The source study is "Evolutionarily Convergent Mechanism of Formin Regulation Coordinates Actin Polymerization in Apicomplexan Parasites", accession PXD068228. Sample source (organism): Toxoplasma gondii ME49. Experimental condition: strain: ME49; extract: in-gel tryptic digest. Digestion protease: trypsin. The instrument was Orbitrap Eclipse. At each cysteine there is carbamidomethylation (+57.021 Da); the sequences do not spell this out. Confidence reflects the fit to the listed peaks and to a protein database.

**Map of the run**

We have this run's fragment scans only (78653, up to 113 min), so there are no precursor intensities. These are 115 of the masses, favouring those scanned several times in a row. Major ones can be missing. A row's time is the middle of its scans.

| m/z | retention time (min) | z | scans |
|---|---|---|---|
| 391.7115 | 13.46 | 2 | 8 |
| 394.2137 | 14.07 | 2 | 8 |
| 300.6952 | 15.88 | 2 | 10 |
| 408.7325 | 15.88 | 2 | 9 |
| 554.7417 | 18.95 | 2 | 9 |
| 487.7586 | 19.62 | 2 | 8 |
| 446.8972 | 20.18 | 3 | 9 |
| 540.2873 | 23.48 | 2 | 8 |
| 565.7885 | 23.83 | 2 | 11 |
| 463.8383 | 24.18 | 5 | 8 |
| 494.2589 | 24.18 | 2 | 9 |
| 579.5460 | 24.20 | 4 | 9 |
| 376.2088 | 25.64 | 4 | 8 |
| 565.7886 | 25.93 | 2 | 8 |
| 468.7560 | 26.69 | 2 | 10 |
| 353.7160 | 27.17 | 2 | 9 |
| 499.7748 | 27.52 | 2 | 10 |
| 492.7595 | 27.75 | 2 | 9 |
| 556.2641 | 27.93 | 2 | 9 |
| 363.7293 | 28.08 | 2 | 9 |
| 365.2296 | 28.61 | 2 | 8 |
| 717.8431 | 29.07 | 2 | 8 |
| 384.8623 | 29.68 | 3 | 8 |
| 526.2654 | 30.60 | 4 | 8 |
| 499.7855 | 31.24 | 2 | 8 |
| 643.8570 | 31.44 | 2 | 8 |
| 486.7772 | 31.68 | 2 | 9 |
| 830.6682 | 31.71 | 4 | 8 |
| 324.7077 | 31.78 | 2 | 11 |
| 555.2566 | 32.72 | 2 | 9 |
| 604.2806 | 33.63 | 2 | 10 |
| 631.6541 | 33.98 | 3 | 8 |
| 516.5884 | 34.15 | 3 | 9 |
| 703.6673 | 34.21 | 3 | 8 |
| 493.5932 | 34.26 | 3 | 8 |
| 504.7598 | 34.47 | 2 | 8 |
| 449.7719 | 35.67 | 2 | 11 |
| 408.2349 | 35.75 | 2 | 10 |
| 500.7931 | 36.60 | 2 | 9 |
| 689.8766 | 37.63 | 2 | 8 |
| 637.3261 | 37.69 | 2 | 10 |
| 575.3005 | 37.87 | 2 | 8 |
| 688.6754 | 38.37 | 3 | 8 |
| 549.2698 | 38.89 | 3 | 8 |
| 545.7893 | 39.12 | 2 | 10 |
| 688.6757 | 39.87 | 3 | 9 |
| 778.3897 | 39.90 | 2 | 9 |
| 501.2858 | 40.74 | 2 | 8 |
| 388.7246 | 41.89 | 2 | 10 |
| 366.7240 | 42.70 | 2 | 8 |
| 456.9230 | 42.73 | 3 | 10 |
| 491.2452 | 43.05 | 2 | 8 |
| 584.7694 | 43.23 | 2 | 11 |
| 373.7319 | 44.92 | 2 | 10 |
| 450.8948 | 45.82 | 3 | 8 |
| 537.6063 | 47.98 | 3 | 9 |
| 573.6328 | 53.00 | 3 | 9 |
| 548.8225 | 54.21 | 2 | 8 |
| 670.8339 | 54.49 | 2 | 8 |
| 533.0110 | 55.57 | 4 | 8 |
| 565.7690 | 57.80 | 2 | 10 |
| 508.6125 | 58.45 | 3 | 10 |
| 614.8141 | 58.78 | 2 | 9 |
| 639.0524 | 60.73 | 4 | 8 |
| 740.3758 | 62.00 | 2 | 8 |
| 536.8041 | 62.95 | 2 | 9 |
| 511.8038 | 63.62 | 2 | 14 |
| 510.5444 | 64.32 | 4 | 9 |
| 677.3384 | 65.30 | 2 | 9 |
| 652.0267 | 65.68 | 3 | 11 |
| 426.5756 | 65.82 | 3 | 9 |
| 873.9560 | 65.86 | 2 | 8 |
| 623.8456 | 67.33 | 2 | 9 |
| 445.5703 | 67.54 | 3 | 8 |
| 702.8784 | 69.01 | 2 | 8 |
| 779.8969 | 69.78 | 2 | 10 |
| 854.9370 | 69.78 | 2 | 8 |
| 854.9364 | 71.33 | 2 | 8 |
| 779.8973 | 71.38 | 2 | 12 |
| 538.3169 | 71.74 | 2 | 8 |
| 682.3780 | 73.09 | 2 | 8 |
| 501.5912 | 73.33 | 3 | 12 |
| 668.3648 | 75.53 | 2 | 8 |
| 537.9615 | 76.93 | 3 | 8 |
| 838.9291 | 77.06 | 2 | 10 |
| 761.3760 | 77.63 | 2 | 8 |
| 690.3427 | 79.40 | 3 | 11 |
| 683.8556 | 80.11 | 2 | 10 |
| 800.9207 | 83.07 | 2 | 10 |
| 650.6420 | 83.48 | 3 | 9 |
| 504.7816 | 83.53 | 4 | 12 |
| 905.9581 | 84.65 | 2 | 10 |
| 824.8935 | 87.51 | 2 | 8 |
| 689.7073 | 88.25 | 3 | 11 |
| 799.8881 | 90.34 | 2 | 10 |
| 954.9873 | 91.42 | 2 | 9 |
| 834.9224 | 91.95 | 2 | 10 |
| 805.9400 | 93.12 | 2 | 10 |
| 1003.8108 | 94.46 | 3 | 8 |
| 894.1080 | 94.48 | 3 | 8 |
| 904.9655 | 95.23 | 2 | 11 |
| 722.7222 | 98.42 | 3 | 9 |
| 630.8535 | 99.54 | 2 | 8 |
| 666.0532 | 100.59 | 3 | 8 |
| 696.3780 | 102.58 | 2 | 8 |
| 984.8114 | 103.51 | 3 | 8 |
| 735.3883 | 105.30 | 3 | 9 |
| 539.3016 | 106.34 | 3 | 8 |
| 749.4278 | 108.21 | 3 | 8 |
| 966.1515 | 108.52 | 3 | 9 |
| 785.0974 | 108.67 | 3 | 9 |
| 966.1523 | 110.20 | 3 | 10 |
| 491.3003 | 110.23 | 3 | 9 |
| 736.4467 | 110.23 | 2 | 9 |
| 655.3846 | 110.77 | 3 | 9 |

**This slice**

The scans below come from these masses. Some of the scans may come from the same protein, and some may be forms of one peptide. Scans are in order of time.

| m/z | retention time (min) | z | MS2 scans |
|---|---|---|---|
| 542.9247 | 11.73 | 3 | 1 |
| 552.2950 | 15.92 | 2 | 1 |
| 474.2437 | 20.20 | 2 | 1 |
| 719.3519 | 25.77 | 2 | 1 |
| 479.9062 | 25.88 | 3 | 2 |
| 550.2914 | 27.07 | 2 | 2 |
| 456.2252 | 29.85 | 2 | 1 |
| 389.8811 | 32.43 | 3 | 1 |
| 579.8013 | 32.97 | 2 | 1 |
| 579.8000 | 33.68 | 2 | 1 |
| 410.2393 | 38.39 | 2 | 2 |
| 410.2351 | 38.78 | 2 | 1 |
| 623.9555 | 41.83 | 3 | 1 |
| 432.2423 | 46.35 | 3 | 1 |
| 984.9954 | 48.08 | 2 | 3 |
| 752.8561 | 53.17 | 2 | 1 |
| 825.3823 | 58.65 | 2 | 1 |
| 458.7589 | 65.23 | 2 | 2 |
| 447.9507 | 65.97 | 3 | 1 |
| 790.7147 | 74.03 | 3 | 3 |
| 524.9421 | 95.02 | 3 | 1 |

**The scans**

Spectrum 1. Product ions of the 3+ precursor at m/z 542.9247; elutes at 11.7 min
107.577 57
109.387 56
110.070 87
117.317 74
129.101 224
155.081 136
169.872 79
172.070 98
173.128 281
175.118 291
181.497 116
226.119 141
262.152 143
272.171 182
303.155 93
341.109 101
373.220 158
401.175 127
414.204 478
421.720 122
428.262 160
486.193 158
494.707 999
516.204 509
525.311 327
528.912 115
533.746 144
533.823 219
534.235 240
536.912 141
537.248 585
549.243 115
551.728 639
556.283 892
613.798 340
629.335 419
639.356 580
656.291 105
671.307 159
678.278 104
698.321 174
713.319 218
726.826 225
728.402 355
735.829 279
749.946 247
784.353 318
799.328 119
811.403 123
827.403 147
Proposed peptide: REDDSGRGDNPPVGR, 99%
From: C3H1-type domain-containing protein (TGME49_247450, A0A125YQ84)
Annotated peaks: 175.118 y1, 428.262 y4, 525.311 y5, 639.356 y6, 811.403 y8, 556.283 y11^2, 613.798 y12^2, 671.307 y13^2, 735.829 y14^2, 401.175 b3, 516.204 b4, 494.707 b9^2, 551.728 b10^2, 698.321 b13^2, 726.826 b14^2, 799.328 b7-17, 486.193 b9-17^2, 536.912 prec-18^3, 537.248 prec-17^3

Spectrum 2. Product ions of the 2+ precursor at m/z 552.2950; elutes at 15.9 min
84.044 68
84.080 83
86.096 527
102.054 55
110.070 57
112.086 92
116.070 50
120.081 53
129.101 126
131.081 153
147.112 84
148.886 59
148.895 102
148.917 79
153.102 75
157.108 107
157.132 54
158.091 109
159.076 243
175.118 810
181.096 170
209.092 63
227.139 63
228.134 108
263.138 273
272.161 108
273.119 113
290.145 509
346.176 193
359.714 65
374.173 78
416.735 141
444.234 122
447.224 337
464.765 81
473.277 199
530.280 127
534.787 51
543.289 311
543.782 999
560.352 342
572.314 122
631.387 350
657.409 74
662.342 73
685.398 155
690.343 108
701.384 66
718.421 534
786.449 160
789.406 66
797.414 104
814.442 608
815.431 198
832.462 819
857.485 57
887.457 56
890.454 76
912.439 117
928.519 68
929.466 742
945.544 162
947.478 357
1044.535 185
Proposed peptide: RGTVASLEDR, 99%
From: C3H1-type domain-containing protein (TGME49_247450, A0A125YQ84)
Annotated peaks: 175.118 y1, 290.145 y2, 690.343 y6, 789.406 y7, 890.454 y8, 947.478 y9, 572.314 b6, 685.398 b7, 814.442 b8, 929.466 b9, 157.108 y1-18, 158.091 y1-17, 273.119 y2-17, 797.414 b8-17, 912.439 b9-17, 786.449 a8, 543.289 prec-18^2, 543.782 prec-17^2, 131.081 internal GT-28, 159.076 internal GT, 272.161 internal TVA, 84.044 imm(E-18), 86.096 imm(L/I), 102.054 imm(E), 112.086 imm(R-17)

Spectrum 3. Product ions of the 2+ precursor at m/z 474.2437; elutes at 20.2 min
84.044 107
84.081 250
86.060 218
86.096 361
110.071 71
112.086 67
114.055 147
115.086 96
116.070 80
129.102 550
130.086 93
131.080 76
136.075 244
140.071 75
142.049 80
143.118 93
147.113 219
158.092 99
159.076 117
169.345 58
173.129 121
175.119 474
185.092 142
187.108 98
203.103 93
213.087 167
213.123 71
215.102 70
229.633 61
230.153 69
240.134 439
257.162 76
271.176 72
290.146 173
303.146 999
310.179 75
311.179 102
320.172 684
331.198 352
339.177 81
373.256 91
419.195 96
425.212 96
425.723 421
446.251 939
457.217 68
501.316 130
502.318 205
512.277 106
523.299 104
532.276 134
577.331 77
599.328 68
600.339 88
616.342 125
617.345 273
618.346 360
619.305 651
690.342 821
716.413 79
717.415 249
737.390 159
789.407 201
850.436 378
Compared with scan 2, this peptide measures about 156.10 Da lighter. Recurring here: that scan's y1, y2, y6 and y7.
Proposed peptide: GTVASLEDR, 99%
From: C3H1-type domain-containing protein (TGME49_247450, A0A125YQ84)
Annotated peaks: 175.119 y1, 290.146 y2, 419.195 y3, 532.276 y4, 619.305 y5, 690.342 y6, 789.407 y7, 159.076 b2, 158.092 y1-17, 240.134 b3-18, 131.080 a2, 230.153 a3, 84.044 imm(E-18), 86.096 imm(L/I), 112.086 imm(R-17)

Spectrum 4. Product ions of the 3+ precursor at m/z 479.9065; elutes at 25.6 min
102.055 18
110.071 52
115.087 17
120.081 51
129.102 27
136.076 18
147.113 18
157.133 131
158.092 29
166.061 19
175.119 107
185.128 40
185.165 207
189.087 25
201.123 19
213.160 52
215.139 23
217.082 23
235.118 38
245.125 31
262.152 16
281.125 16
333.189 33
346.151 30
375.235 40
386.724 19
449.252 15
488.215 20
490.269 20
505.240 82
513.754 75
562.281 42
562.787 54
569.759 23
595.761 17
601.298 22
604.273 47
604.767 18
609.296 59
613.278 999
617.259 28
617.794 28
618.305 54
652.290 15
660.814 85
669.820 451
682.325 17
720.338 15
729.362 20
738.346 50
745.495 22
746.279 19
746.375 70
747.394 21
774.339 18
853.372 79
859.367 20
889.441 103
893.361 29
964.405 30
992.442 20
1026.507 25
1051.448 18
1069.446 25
Proposed peptide: VLSERDEEFASR, 99%
From: C3H1-type domain-containing protein (TGME49_247450, A0A125YQ84)
Annotated peaks: 175.119 y1, 262.152 y2, 333.189 y3, 609.296 y5, 738.346 y6, 853.372 y7, 505.240 y8^2, 569.759 y9^2, 613.278 y10^2, 669.820 y11^2, 213.160 b2, 158.092 y1-17, 245.125 y2-17, 720.338 y6-18, 992.442 y8-17, 604.273 y10-18^2, 604.767 y10-17^2, 660.814 y11-18^2, 185.165 a2, 189.087 internal SE-28, 201.123 internal LS, 217.082 internal SE, 488.215 internal SERD, 102.055 imm(E), 120.081 imm(F)

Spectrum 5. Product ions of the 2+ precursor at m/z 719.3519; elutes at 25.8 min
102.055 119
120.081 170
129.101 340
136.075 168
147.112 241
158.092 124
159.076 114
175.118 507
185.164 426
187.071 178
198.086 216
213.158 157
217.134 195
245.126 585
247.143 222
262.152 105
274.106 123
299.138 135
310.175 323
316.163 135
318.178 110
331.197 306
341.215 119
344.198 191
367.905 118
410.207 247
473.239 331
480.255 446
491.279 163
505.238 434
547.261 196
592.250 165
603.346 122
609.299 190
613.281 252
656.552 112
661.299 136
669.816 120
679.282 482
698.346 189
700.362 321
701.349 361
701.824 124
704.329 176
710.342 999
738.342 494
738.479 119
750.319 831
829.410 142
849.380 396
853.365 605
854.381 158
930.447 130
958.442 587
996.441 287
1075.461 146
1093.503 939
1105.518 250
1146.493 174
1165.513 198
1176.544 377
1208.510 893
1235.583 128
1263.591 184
The same neutral mass as scan 4, at another charge and at about the same time. Shared peaks include that scan's y1, y2, y5, y6, y7, y8^2, y10^2 and y11^2.
Proposed peptide: VLSERDEEFASR, 99%
From: C3H1-type domain-containing protein (TGME49_247450, A0A125YQ84)
Annotated peaks: 175.118 y1, 262.152 y2, 480.255 y4, 609.299 y5, 738.342 y6, 853.365 y7, 505.238 y8^2, 613.281 y10^2, 669.816 y11^2, 213.158 b2, 700.362 b6, 829.410 b7, 958.442 b8, 1105.518 b9, 1176.544 b10, 1263.591 b11, 158.092 y1-17, 245.126 y2-17, 316.163 y3-17, 1208.510 y10-17, 661.299 y11-17^2, 185.164 a2, 930.447 a8, 1235.583 a11, 710.342 prec-18^2, 159.076 internal AS, 102.055 imm(E), 120.081 imm(F)

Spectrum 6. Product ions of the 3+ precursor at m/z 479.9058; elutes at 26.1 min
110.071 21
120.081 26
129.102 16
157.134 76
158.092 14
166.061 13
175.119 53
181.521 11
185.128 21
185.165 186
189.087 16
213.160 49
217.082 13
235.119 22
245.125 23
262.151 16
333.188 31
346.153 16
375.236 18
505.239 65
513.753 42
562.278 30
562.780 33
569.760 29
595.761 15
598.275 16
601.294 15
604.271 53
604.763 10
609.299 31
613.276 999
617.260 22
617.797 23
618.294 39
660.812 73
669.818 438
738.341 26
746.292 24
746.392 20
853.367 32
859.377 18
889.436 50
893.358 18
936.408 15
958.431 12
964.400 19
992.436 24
Same precursor as scan 4 and at about the same time. Shared peaks include scan 4's y3, y5, y6, y7, y8^2, y9^2, y10^2 and y11^2.
Proposed peptide: VLSERDEEFASR, 99%
From: C3H1-type domain-containing protein (TGME49_247450, A0A125YQ84)
Annotated peaks: 175.119 y1, 262.151 y2, 333.188 y3, 609.299 y5, 738.341 y6, 853.367 y7, 505.239 y8^2, 569.760 y9^2, 613.276 y10^2, 669.818 y11^2, 213.160 b2, 158.092 y1-17, 245.125 y2-17, 992.436 y8-17, 604.271 y10-18^2, 604.763 y10-17^2, 660.812 y11-18^2, 185.165 a2, 189.087 internal SE-28, 217.082 internal SE, 120.081 imm(F)

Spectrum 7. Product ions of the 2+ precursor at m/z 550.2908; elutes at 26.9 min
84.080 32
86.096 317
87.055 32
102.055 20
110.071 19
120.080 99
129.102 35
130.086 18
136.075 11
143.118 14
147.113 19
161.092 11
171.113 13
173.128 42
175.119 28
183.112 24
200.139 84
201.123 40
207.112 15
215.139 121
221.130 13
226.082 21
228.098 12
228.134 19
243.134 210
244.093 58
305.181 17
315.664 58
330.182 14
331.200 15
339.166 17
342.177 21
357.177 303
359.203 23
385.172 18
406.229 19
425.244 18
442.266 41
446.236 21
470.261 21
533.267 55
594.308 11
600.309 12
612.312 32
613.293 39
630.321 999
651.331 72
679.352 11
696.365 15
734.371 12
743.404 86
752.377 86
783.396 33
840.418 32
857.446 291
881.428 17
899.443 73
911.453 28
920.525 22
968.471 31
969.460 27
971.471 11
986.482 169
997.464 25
Proposed peptide: IENLPSSPSR, 99%
From: C3H1-type domain-containing protein (TGME49_247450, A0A125YQ84)
Annotated peaks: 175.119 y1, 359.203 y3, 446.236 y4, 533.267 y5, 630.321 y6, 315.664 y6^2, 743.404 y7, 857.446 y8, 986.482 y9, 243.134 b2, 357.177 b3, 470.261 b4, 342.177 y3-17, 612.312 y6-18, 613.293 y6-17, 840.418 y8-17, 968.471 y9-18, 969.460 y9-17, 339.166 b3-18, 215.139 a2, 442.266 a4, 200.139 internal NL-28, 226.082 internal EN-18, 228.134 internal NL, 244.093 internal EN, 86.096 imm(L/I), 87.055 imm(N), 102.055 imm(E)

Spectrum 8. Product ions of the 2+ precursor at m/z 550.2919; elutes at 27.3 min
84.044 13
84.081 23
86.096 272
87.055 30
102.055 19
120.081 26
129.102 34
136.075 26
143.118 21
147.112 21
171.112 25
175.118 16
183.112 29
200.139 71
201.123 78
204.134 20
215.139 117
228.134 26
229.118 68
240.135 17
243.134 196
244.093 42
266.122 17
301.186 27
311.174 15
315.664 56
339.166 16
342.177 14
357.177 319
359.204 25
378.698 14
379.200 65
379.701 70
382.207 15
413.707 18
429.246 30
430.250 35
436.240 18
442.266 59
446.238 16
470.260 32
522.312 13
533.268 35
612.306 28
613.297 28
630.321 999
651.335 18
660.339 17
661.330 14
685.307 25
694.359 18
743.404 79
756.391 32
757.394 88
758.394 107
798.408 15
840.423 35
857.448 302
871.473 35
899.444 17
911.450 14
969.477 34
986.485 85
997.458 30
The same precursor as scan 7 and at about the same time. The peaks in common include that scan's y3, y4, y5, y6, y6^2, y7, y8 and y9.
Proposed peptide: IENLPSSPSR, 99%
From: C3H1-type domain-containing protein (TGME49_247450, A0A125YQ84)
Annotated peaks: 175.118 y1, 359.204 y3, 446.238 y4, 533.268 y5, 630.321 y6, 315.664 y6^2, 743.404 y7, 857.448 y8, 986.485 y9, 243.134 b2, 357.177 b3, 470.260 b4, 342.177 y3-17, 612.306 y6-18, 613.297 y6-17, 840.423 y8-17, 339.166 b3-18, 215.139 a2, 442.266 a4, 200.139 internal NL-28, 228.134 internal NL, 244.093 internal EN, 84.044 imm(E-18), 86.096 imm(L/I), 87.055 imm(N), 102.055 imm(E)

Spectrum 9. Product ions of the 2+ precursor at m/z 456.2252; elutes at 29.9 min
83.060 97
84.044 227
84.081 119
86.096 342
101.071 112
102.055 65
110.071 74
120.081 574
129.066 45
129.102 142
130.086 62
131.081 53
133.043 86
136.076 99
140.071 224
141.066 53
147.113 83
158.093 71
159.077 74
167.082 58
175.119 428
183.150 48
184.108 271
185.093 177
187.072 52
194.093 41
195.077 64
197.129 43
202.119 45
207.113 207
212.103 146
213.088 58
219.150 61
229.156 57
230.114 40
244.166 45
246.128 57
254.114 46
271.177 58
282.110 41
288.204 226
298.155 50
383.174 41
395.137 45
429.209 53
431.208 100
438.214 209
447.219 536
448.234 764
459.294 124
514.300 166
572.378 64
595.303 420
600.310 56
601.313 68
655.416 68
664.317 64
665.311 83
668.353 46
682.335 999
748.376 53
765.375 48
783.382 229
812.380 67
Proposed peptide: QTSFCLR, 99%
From: C3H1-type domain-containing protein (TGME49_247450, A0A125YQ84)
Annotated peaks: 175.119 y1, 288.204 y2, 448.234 y3, 595.303 y4, 298.155 y4^2, 682.335 y5, 783.382 y6, 230.114 b2, 158.093 y1-17, 271.177 y2-17, 431.208 y3-17, 665.311 y5-17, 765.375 y6-18, 212.103 b2-18, 213.088 b2-17, 101.071 a1, 202.119 a2, 447.219 prec-18^2, 395.137 internal SFC, 84.044 imm(Q-17), 86.096 imm(L/I), 120.081 imm(F), 133.043 imm(C(cam))

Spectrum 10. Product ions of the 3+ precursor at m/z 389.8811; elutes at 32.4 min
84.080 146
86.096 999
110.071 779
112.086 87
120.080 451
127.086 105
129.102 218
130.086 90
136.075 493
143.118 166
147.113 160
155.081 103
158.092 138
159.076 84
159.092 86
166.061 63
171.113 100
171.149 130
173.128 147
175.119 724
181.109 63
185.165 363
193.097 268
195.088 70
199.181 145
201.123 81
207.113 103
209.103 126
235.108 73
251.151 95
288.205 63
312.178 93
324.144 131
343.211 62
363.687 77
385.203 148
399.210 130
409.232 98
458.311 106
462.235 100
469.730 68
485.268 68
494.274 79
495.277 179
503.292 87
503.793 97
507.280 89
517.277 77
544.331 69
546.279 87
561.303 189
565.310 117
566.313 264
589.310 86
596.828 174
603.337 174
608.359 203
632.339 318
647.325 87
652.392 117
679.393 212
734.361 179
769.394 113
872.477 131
Proposed peptide: LVWHAVESAR, 99%
From: Tetratricopeptide repeat-containing protein (TGME49_268870, S8F0X8)
Annotated peaks: 175.119 y1, 462.235 y4, 561.303 y5, 632.339 y6, 769.394 y7, 385.203 y7^2, 158.092 y1-17, 469.730 y8-17^2, 185.165 a2, 86.096 imm(L/I), 110.071 imm(H), 112.086 imm(R-17), 159.092 imm(W)

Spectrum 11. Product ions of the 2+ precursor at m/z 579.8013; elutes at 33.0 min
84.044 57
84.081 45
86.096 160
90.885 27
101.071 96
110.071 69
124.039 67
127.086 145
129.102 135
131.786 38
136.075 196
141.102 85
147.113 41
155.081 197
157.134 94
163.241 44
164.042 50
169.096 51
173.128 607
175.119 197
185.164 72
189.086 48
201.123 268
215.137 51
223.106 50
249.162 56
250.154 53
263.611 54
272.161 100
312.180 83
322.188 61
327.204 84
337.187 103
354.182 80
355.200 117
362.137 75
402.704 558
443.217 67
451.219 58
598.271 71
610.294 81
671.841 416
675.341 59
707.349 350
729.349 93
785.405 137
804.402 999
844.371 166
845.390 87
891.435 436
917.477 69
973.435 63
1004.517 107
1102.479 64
Proposed peptide: GPLSPPYGSQR, 99%
From: C3H1-type domain-containing protein (TGME49_247450, A0A125YQ84)
Annotated peaks: 175.119 y1, 610.294 y5, 707.349 y6, 354.182 y6^2, 804.402 y7, 402.704 y7^2, 891.435 y8, 1004.517 y9, 155.081 b2, 355.200 b4, 250.154 b3-18, 337.187 b4-18, 127.086 a2, 327.204 a4, 173.128 internal LS-28, 201.123 internal LS, 84.044 imm(Q-17), 86.096 imm(L/I), 101.071 imm(Q), 136.075 imm(Y)

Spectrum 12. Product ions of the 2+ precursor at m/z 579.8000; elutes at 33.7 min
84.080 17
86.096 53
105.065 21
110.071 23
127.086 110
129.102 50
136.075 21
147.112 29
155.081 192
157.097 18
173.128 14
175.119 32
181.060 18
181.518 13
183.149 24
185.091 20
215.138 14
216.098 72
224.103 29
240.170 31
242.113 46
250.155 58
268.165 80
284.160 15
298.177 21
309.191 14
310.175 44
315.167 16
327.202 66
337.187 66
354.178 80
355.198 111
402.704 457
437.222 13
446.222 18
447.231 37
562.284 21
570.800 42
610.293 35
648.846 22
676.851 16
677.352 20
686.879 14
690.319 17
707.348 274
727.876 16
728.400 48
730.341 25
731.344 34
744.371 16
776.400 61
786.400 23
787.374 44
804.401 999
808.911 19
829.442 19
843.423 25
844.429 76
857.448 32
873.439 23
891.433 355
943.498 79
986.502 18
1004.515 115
The same precursor as scan 11. Recurring here: that scan's y1, y5, y6, y6^2, y7, y7^2, y8 and y9.
Proposed peptide: GPLSPPYGSQR, 99%
From: C3H1-type domain-containing protein (TGME49_247450, A0A125YQ84)
Annotated peaks: 175.119 y1, 447.231 y4, 610.293 y5, 707.348 y6, 354.178 y6^2, 804.401 y7, 402.704 y7^2, 891.433 y8, 446.222 y8^2, 1004.515 y9, 155.081 b2, 268.165 b3, 355.198 b4, 690.319 y6-17, 787.374 y7-17, 986.502 y9-18, 250.155 b3-18, 337.187 b4-18, 127.086 a2, 240.170 a3, 327.202 a4, 157.097 internal SP-28, 185.091 internal SP, 216.098 internal SQ, 298.177 internal PLS, 86.096 imm(L/I), 136.075 imm(Y)

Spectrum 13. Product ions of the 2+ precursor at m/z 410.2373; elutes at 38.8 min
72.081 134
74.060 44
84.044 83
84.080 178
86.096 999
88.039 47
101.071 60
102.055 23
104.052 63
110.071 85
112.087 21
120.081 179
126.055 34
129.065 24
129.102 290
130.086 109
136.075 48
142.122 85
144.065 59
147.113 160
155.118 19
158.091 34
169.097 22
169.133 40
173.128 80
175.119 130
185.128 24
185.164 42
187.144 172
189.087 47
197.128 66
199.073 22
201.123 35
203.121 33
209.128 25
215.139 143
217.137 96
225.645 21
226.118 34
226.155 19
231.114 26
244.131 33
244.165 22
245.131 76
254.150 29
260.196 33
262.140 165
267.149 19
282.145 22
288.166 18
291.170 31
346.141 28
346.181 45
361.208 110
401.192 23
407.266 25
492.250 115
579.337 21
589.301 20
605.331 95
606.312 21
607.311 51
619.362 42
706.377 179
Proposed peptide: ITIMVDK, 99%
From: RNA recognition motif-containing protein (TGME49_211020, A0A125YMJ8)
Annotated peaks: 147.113 y1, 262.140 y2, 361.208 y3, 492.250 y4, 605.331 y5, 706.377 y6, 215.139 b2, 129.102 y1-18, 130.086 y1-17, 244.131 y2-18, 197.128 b2-18, 187.144 a2, 203.121 internal MV-28, 217.137 internal IM-28, 231.114 internal MV, 245.131 internal IM, 346.141 internal MVD, 346.181 internal TIM, 72.081 imm(V), 74.060 imm(T), 84.080 imm(K-17), 86.096 imm(L/I), 88.039 imm(D), 104.052 imm(M)

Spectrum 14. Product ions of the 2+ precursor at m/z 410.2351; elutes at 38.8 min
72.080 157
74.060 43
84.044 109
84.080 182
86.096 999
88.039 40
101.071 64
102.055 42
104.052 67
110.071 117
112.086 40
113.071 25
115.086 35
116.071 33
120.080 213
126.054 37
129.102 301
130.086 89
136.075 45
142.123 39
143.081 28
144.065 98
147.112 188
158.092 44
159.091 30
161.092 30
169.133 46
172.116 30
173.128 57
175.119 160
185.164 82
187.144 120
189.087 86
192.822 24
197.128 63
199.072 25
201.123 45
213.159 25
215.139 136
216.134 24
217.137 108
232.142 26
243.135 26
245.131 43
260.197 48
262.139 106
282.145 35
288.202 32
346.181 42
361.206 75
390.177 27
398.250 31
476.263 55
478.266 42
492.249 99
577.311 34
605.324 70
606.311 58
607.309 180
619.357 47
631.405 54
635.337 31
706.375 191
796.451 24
The same precursor as scan 13 and at about the same time. Recurring here: scan 13's b2, y1, y2, y3, y4, y5 and y6.
Proposed peptide: ITIMVDK, 99%
From: RNA recognition motif-containing protein (TGME49_211020, A0A125YMJ8)
Annotated peaks: 147.112 y1, 262.139 y2, 361.206 y3, 492.249 y4, 605.324 y5, 706.375 y6, 215.139 b2, 129.102 y1-18, 130.086 y1-17, 197.128 b2-18, 187.144 a2, 217.137 internal IM-28, 245.131 internal IM, 346.181 internal TIM, 72.080 imm(V), 74.060 imm(T), 84.080 imm(K-17), 86.096 imm(L/I), 88.039 imm(D), 104.052 imm(M)

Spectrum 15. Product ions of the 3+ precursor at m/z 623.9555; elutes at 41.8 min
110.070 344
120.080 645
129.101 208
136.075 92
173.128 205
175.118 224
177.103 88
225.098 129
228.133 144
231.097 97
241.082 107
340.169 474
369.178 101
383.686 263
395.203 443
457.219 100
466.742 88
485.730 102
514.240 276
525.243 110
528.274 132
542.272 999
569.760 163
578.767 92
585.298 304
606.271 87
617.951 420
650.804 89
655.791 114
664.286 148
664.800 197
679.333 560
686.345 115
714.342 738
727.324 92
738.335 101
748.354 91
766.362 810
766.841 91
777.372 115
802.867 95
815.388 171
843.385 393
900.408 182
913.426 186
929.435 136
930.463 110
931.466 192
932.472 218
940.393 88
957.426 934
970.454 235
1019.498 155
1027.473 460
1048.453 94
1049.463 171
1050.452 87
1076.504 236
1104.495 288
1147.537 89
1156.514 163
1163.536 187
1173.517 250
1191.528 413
Proposed peptide: RIEEGEEGGFSHFGYR, 99%
From: C3H1-type domain-containing protein (TGME49_247450, A0A125YQ84)
Annotated peaks: 175.118 y1, 395.203 y3, 542.272 y4, 679.333 y5, 340.169 y5^2, 766.362 y6, 383.686 y6^2, 913.426 y7, 457.219 y7^2, 970.454 y8, 485.730 y8^2, 1027.473 y9, 514.240 y9^2, 1156.514 y10, 578.767 y10^2, 528.274 b4, 585.298 b5, 714.342 b6, 843.385 b7, 900.408 b8, 957.426 b9, 1104.495 b10, 1191.528 b11, 664.800 b12^2, 738.335 b13^2, 766.841 b14^2, 525.243 y4-17, 748.354 y6-18, 569.760 y10-18^2, 940.393 b9-17, 1173.517 b11-18, 655.791 b12-18^2, 686.345 a6, 815.388 a7, 929.435 a9, 1076.504 a10, 1163.536 a11, 617.951 prec-18^3, 225.098 internal SH, 110.070 imm(H), 120.080 imm(F), 136.075 imm(Y)

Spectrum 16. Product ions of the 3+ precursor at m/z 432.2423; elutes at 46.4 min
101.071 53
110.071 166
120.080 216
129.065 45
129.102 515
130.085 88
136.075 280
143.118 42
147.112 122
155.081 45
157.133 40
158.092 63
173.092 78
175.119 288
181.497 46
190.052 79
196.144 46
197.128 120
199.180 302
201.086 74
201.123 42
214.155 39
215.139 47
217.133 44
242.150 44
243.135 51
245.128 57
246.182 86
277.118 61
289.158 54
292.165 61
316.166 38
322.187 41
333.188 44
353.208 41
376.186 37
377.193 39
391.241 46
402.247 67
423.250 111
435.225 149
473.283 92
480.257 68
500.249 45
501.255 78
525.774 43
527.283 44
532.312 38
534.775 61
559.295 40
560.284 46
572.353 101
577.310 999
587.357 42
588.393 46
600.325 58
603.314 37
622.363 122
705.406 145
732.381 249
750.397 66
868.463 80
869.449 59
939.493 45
Proposed peptide: LIEAYKPFASR, 99%
From: Tetratricopeptide repeat-containing protein (TGME49_268870, S8F0X8)
Annotated peaks: 175.119 y1, 333.188 y3, 480.257 y4, 577.310 y5, 289.158 y5^2, 705.406 y6, 353.208 y6^2, 868.463 y7, 939.493 y8, 534.775 y9^2, 158.092 y1-17, 245.128 y2-17, 316.166 y3-17, 559.295 y5-18, 560.284 y5-17, 525.774 y9-18^2, 199.180 a2, 173.092 internal EA-28, 201.086 internal EA, 215.139 internal IE-28, 243.135 internal IE, 292.165 internal YK, 120.080 imm(F), 136.075 imm(Y)

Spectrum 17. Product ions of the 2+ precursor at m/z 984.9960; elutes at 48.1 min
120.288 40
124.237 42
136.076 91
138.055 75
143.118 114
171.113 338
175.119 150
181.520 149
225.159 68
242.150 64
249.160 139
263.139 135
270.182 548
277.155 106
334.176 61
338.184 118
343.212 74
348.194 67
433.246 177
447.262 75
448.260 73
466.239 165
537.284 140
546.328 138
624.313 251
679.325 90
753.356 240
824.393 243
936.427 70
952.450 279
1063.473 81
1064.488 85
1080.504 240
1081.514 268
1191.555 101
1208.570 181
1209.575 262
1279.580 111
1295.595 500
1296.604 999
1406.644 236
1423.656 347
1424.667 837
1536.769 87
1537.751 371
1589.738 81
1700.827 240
Proposed peptide: AVVYLQSQQQAESAQYR, 99%
From: C3H1-type domain-containing protein (TGME49_247450, A0A125YQ84)
Annotated peaks: 175.119 y1, 338.184 y2, 466.239 y3, 537.284 y4, 624.313 y5, 753.356 y6, 824.393 y7, 952.450 y8, 1080.504 y9, 1208.570 y10, 1295.595 y11, 1423.656 y12, 171.113 b2, 270.182 b3, 433.246 b4, 546.328 b5, 1063.473 y9-17, 1191.555 y10-17, 1406.644 y12-17, 143.118 a2, 242.150 internal LQ, 249.160 internal YL-28, 263.139 internal VY, 277.155 internal YL, 136.076 imm(Y), 1081.514 y9 iso1, 1209.575 y10 iso1

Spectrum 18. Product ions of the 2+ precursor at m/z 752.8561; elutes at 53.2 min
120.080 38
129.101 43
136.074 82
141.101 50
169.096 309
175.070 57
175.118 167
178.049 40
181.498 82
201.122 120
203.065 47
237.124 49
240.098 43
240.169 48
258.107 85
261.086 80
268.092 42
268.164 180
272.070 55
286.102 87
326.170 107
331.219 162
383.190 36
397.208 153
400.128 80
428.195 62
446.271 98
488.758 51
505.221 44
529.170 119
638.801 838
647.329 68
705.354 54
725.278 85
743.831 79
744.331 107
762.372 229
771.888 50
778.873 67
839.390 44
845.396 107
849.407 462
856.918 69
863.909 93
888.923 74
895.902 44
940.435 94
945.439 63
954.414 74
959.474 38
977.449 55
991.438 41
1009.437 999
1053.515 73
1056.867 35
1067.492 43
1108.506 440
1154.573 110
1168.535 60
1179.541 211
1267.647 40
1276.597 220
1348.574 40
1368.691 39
Proposed peptide: DLPAVCSGGSDSALR, 99%
From: RNA recognition motif-containing protein (TGME49_211020, A0A125YMJ8)
Annotated peaks: 175.118 y1, 446.271 y4, 705.354 y7, 762.372 y8, 849.407 y9, 1009.437 y10, 505.221 y10^2, 1108.506 y11, 1179.541 y12, 1276.597 y13, 638.801 y13^2, 326.170 b3, 397.208 b4, 201.122 a2, 141.101 internal PA-28, 169.096 internal PA, 175.070 internal SD-28, 203.065 internal SD, 268.164 internal PAV, 428.195 internal PAVC

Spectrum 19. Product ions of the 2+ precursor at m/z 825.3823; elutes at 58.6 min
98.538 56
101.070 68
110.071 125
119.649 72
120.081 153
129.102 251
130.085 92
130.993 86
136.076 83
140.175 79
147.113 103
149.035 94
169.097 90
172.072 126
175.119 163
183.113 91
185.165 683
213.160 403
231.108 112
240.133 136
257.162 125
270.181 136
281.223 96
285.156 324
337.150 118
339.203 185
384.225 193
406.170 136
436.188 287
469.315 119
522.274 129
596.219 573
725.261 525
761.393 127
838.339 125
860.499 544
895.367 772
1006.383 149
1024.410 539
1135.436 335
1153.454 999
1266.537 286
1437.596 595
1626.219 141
Proposed peptide: VLGNIEEGIECCEK, 99%
From: Tetratricopeptide repeat-containing protein (TGME49_268870, S8F0X8)
Annotated peaks: 147.113 y1, 436.188 y3, 596.219 y4, 725.261 y5, 838.339 y6, 895.367 y7, 1024.410 y8, 1153.454 y9, 1266.537 y10, 1437.596 y12, 213.160 b2, 270.181 b3, 384.225 b4, 129.102 y1-18, 130.085 y1-17, 1135.436 y9-18, 185.165 a2, 172.072 internal GN, 285.156 internal LGN

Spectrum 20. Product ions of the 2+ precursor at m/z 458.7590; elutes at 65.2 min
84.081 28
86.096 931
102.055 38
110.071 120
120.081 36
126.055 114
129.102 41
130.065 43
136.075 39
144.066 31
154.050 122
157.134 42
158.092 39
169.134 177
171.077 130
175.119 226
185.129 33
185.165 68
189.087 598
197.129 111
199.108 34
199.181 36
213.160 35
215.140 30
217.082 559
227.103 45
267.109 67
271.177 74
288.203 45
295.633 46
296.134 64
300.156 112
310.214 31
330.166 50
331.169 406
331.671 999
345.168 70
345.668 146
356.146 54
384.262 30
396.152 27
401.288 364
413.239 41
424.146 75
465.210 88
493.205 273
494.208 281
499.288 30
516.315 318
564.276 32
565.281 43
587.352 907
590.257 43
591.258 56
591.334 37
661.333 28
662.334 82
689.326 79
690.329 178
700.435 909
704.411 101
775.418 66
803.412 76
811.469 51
Proposed peptide: SEIADLLR, 99%
From: C3H1-type domain-containing protein (TGME49_247450, A0A125YQ84)
Annotated peaks: 175.119 y1, 288.203 y2, 401.288 y3, 516.315 y4, 587.352 y5, 700.435 y6, 217.082 b2, 330.166 b3, 158.092 y1-17, 271.177 y2-17, 384.262 y3-17, 499.288 y4-17, 811.469 y7-18, 189.087 a2, 157.134 internal IA-28, 185.129 internal IA, 300.156 internal IAD, 413.239 internal IADL, 86.096 imm(L/I), 102.055 imm(E)

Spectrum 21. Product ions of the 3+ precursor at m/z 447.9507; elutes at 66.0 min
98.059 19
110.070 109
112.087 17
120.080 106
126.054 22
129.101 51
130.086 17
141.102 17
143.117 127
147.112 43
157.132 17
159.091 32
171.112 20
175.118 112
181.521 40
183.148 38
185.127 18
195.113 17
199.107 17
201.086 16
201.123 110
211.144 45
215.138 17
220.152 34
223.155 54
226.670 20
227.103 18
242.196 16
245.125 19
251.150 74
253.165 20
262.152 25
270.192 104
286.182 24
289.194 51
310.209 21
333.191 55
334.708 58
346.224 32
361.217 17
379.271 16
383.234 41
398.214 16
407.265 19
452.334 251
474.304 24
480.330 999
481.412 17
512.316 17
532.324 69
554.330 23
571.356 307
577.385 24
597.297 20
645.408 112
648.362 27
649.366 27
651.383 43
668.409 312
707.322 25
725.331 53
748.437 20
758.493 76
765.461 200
Proposed peptide: RLPLPPPPLVSR, 99%
From: C3H1-type domain-containing protein (TGME49_247450, A0A125YQ84)
Annotated peaks: 175.118 y1, 262.152 y2, 361.217 y3, 474.304 y4, 571.356 y5, 286.182 y5^2, 668.409 y6, 334.708 y6^2, 765.461 y7, 383.234 y7^2, 270.192 b2, 480.330 b4, 577.385 b5, 289.194 b5^2, 245.125 y2-17, 554.330 y5-17, 651.383 y6-17, 748.437 y7-17, 253.165 b2-17, 242.196 a2, 452.334 a4, 183.148 internal LP-28, 195.113 internal PP, 211.144 internal LP, 407.265 internal PPLV, 112.087 imm(R-17)

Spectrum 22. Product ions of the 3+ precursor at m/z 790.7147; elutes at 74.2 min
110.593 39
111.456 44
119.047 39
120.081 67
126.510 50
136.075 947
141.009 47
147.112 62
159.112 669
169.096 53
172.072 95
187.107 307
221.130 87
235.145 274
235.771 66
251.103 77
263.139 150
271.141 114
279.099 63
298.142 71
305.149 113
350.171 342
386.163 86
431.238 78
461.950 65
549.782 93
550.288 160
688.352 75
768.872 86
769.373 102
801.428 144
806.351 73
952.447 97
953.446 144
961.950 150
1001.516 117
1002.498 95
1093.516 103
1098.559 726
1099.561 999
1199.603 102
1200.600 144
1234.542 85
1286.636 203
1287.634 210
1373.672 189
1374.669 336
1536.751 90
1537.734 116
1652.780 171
Proposed peptide: SVYVGNVDYSSTPAELQEHFK, 99%
From: RNA recognition motif-containing protein (TGME49_211020, A0A125YMJ8)
Annotated peaks: 147.112 y1, 431.238 y3, 688.352 y5, 801.428 y6, 1001.516 y8, 1098.559 y9, 549.782 y9^2, 1199.603 y10, 1286.636 y11, 1373.672 y12, 1536.751 y13, 768.872 y13^2, 187.107 b2, 350.171 b3, 952.447 y17-18^2, 169.096 b2-18, 159.112 a2, 172.072 internal GN, 235.145 internal VY-28, 251.103 internal YS, 263.139 internal VY, 271.141 internal VGN, 279.099 internal DY, 298.142 internal PAE, 120.081 imm(F), 136.075 imm(Y), 769.373 y13^2 iso1, 1200.600 y10 iso1, 1287.634 y11 iso1

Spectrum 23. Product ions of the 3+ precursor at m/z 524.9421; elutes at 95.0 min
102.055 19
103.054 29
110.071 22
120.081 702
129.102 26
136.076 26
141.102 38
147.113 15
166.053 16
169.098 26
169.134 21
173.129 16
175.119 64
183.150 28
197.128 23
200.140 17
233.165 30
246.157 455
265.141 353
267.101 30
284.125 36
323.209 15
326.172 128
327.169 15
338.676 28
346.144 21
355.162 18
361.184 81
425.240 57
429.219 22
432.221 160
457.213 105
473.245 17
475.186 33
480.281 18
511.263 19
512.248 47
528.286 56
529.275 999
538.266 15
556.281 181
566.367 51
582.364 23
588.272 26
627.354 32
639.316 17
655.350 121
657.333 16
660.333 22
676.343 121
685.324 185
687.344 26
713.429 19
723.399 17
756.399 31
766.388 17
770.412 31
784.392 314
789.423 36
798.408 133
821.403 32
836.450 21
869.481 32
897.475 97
Proposed peptide: VPIDMVELFPADAR, 99%
From: C3H1-type domain-containing protein (TGME49_247450, A0A125YQ84)
Annotated peaks: 175.119 y1, 246.157 y2, 361.184 y3, 432.221 y4, 529.275 y5, 265.141 y5^2, 676.343 y6, 338.676 y6^2, 789.423 y7, 197.128 b2, 425.240 b4, 556.281 b5, 655.350 b6, 784.392 b7, 897.475 b8, 511.263 y5-18, 512.248 y5-17, 538.266 b5-18, 766.388 b7-18, 169.134 a2, 528.286 a5, 627.354 a6, 756.399 a7, 869.481 a8, 141.102 internal PA-28, 169.098 internal PA, 284.125 internal PAD, 326.172 internal PID, 346.144 internal DMV, 355.162 internal PADA, 457.213 internal PIDM, 473.245 internal MVEL, 475.186 internal DMVE, 685.324 internal PIDMVE, 102.055 imm(E), 120.081 imm(F)

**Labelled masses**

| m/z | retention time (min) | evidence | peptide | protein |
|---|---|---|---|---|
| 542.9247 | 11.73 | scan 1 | REDDSGRGDNPPVGR | C3H1-type domain-containing protein (A0A125YQ84) |
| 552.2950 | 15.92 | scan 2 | RGTVASLEDR | C3H1-type domain-containing protein (A0A125YQ84) |
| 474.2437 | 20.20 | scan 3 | GTVASLEDR | C3H1-type domain-containing protein (A0A125YQ84) |
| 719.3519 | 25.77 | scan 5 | VLSERDEEFASR | C3H1-type domain-containing protein (A0A125YQ84) |
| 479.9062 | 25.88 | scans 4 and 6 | VLSERDEEFASR | C3H1-type domain-containing protein (A0A125YQ84) |
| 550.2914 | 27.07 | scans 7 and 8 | IENLPSSPSR | C3H1-type domain-containing protein (A0A125YQ84) |
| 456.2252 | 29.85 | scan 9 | QTSFCLR | C3H1-type domain-containing protein (A0A125YQ84) |
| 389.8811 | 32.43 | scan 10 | LVWHAVESAR | Tetratricopeptide repeat-containing protein (S8F0X8) |
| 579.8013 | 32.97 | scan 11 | GPLSPPYGSQR | C3H1-type domain-containing protein (A0A125YQ84) |
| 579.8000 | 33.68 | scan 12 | GPLSPPYGSQR | C3H1-type domain-containing protein (A0A125YQ84) |
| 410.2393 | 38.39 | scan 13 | ITIMVDK | RNA recognition motif-containing protein (A0A125YMJ8) |
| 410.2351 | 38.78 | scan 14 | ITIMVDK | RNA recognition motif-containing protein (A0A125YMJ8) |
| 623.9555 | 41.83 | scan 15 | RIEEGEEGGFSHFGYR | C3H1-type domain-containing protein (A0A125YQ84) |
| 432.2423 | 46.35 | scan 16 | LIEAYKPFASR | Tetratricopeptide repeat-containing protein (S8F0X8) |
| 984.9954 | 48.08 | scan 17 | AVVYLQSQQQAESAQYR | C3H1-type domain-containing protein (A0A125YQ84) |
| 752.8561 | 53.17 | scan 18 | DLPAVCSGGSDSALR | RNA recognition motif-containing protein (A0A125YMJ8) |
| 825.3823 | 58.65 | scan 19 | VLGNIEEGIECCEK | Tetratricopeptide repeat-containing protein (S8F0X8) |
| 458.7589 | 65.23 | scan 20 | SEIADLLR | C3H1-type domain-containing protein (A0A125YQ84) |
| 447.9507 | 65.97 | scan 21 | RLPLPPPPLVSR | C3H1-type domain-containing protein (A0A125YQ84) |
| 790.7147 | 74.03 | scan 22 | SVYVGNVDYSSTPAELQEHFK | RNA recognition motif-containing protein (A0A125YMJ8) |
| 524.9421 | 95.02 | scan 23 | VPIDMVELFPADAR | C3H1-type domain-containing protein (A0A125YQ84) |

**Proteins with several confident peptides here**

- Scans 1, 2, 3, 4, 5, 6, 7, 8, 9, 11, 12, 15, 17, 20, 21 and 23: 12 peptides of C3H1-type domain-containing protein (TGME49_247450, A0A125YQ84). These scans cover residues 116-126, 172-187, 217-228, 274-283, 419-433, 490-501, 552-576 and 583-613 of its 2303 residues.
- Scans 10, 16 and 19: 3 peptides of Tetratricopeptide repeat-containing protein (TGME49_268870, S8F0X8). These scans cover residues 590-603 and 738-758 of its 1031 residues.
- Scans 13, 14, 18 and 22: 3 peptides of RNA recognition motif-containing protein (TGME49_211020, A0A125YMJ8). These scans cover residues 49-63, 140-160 and 168-174 of its 268 residues.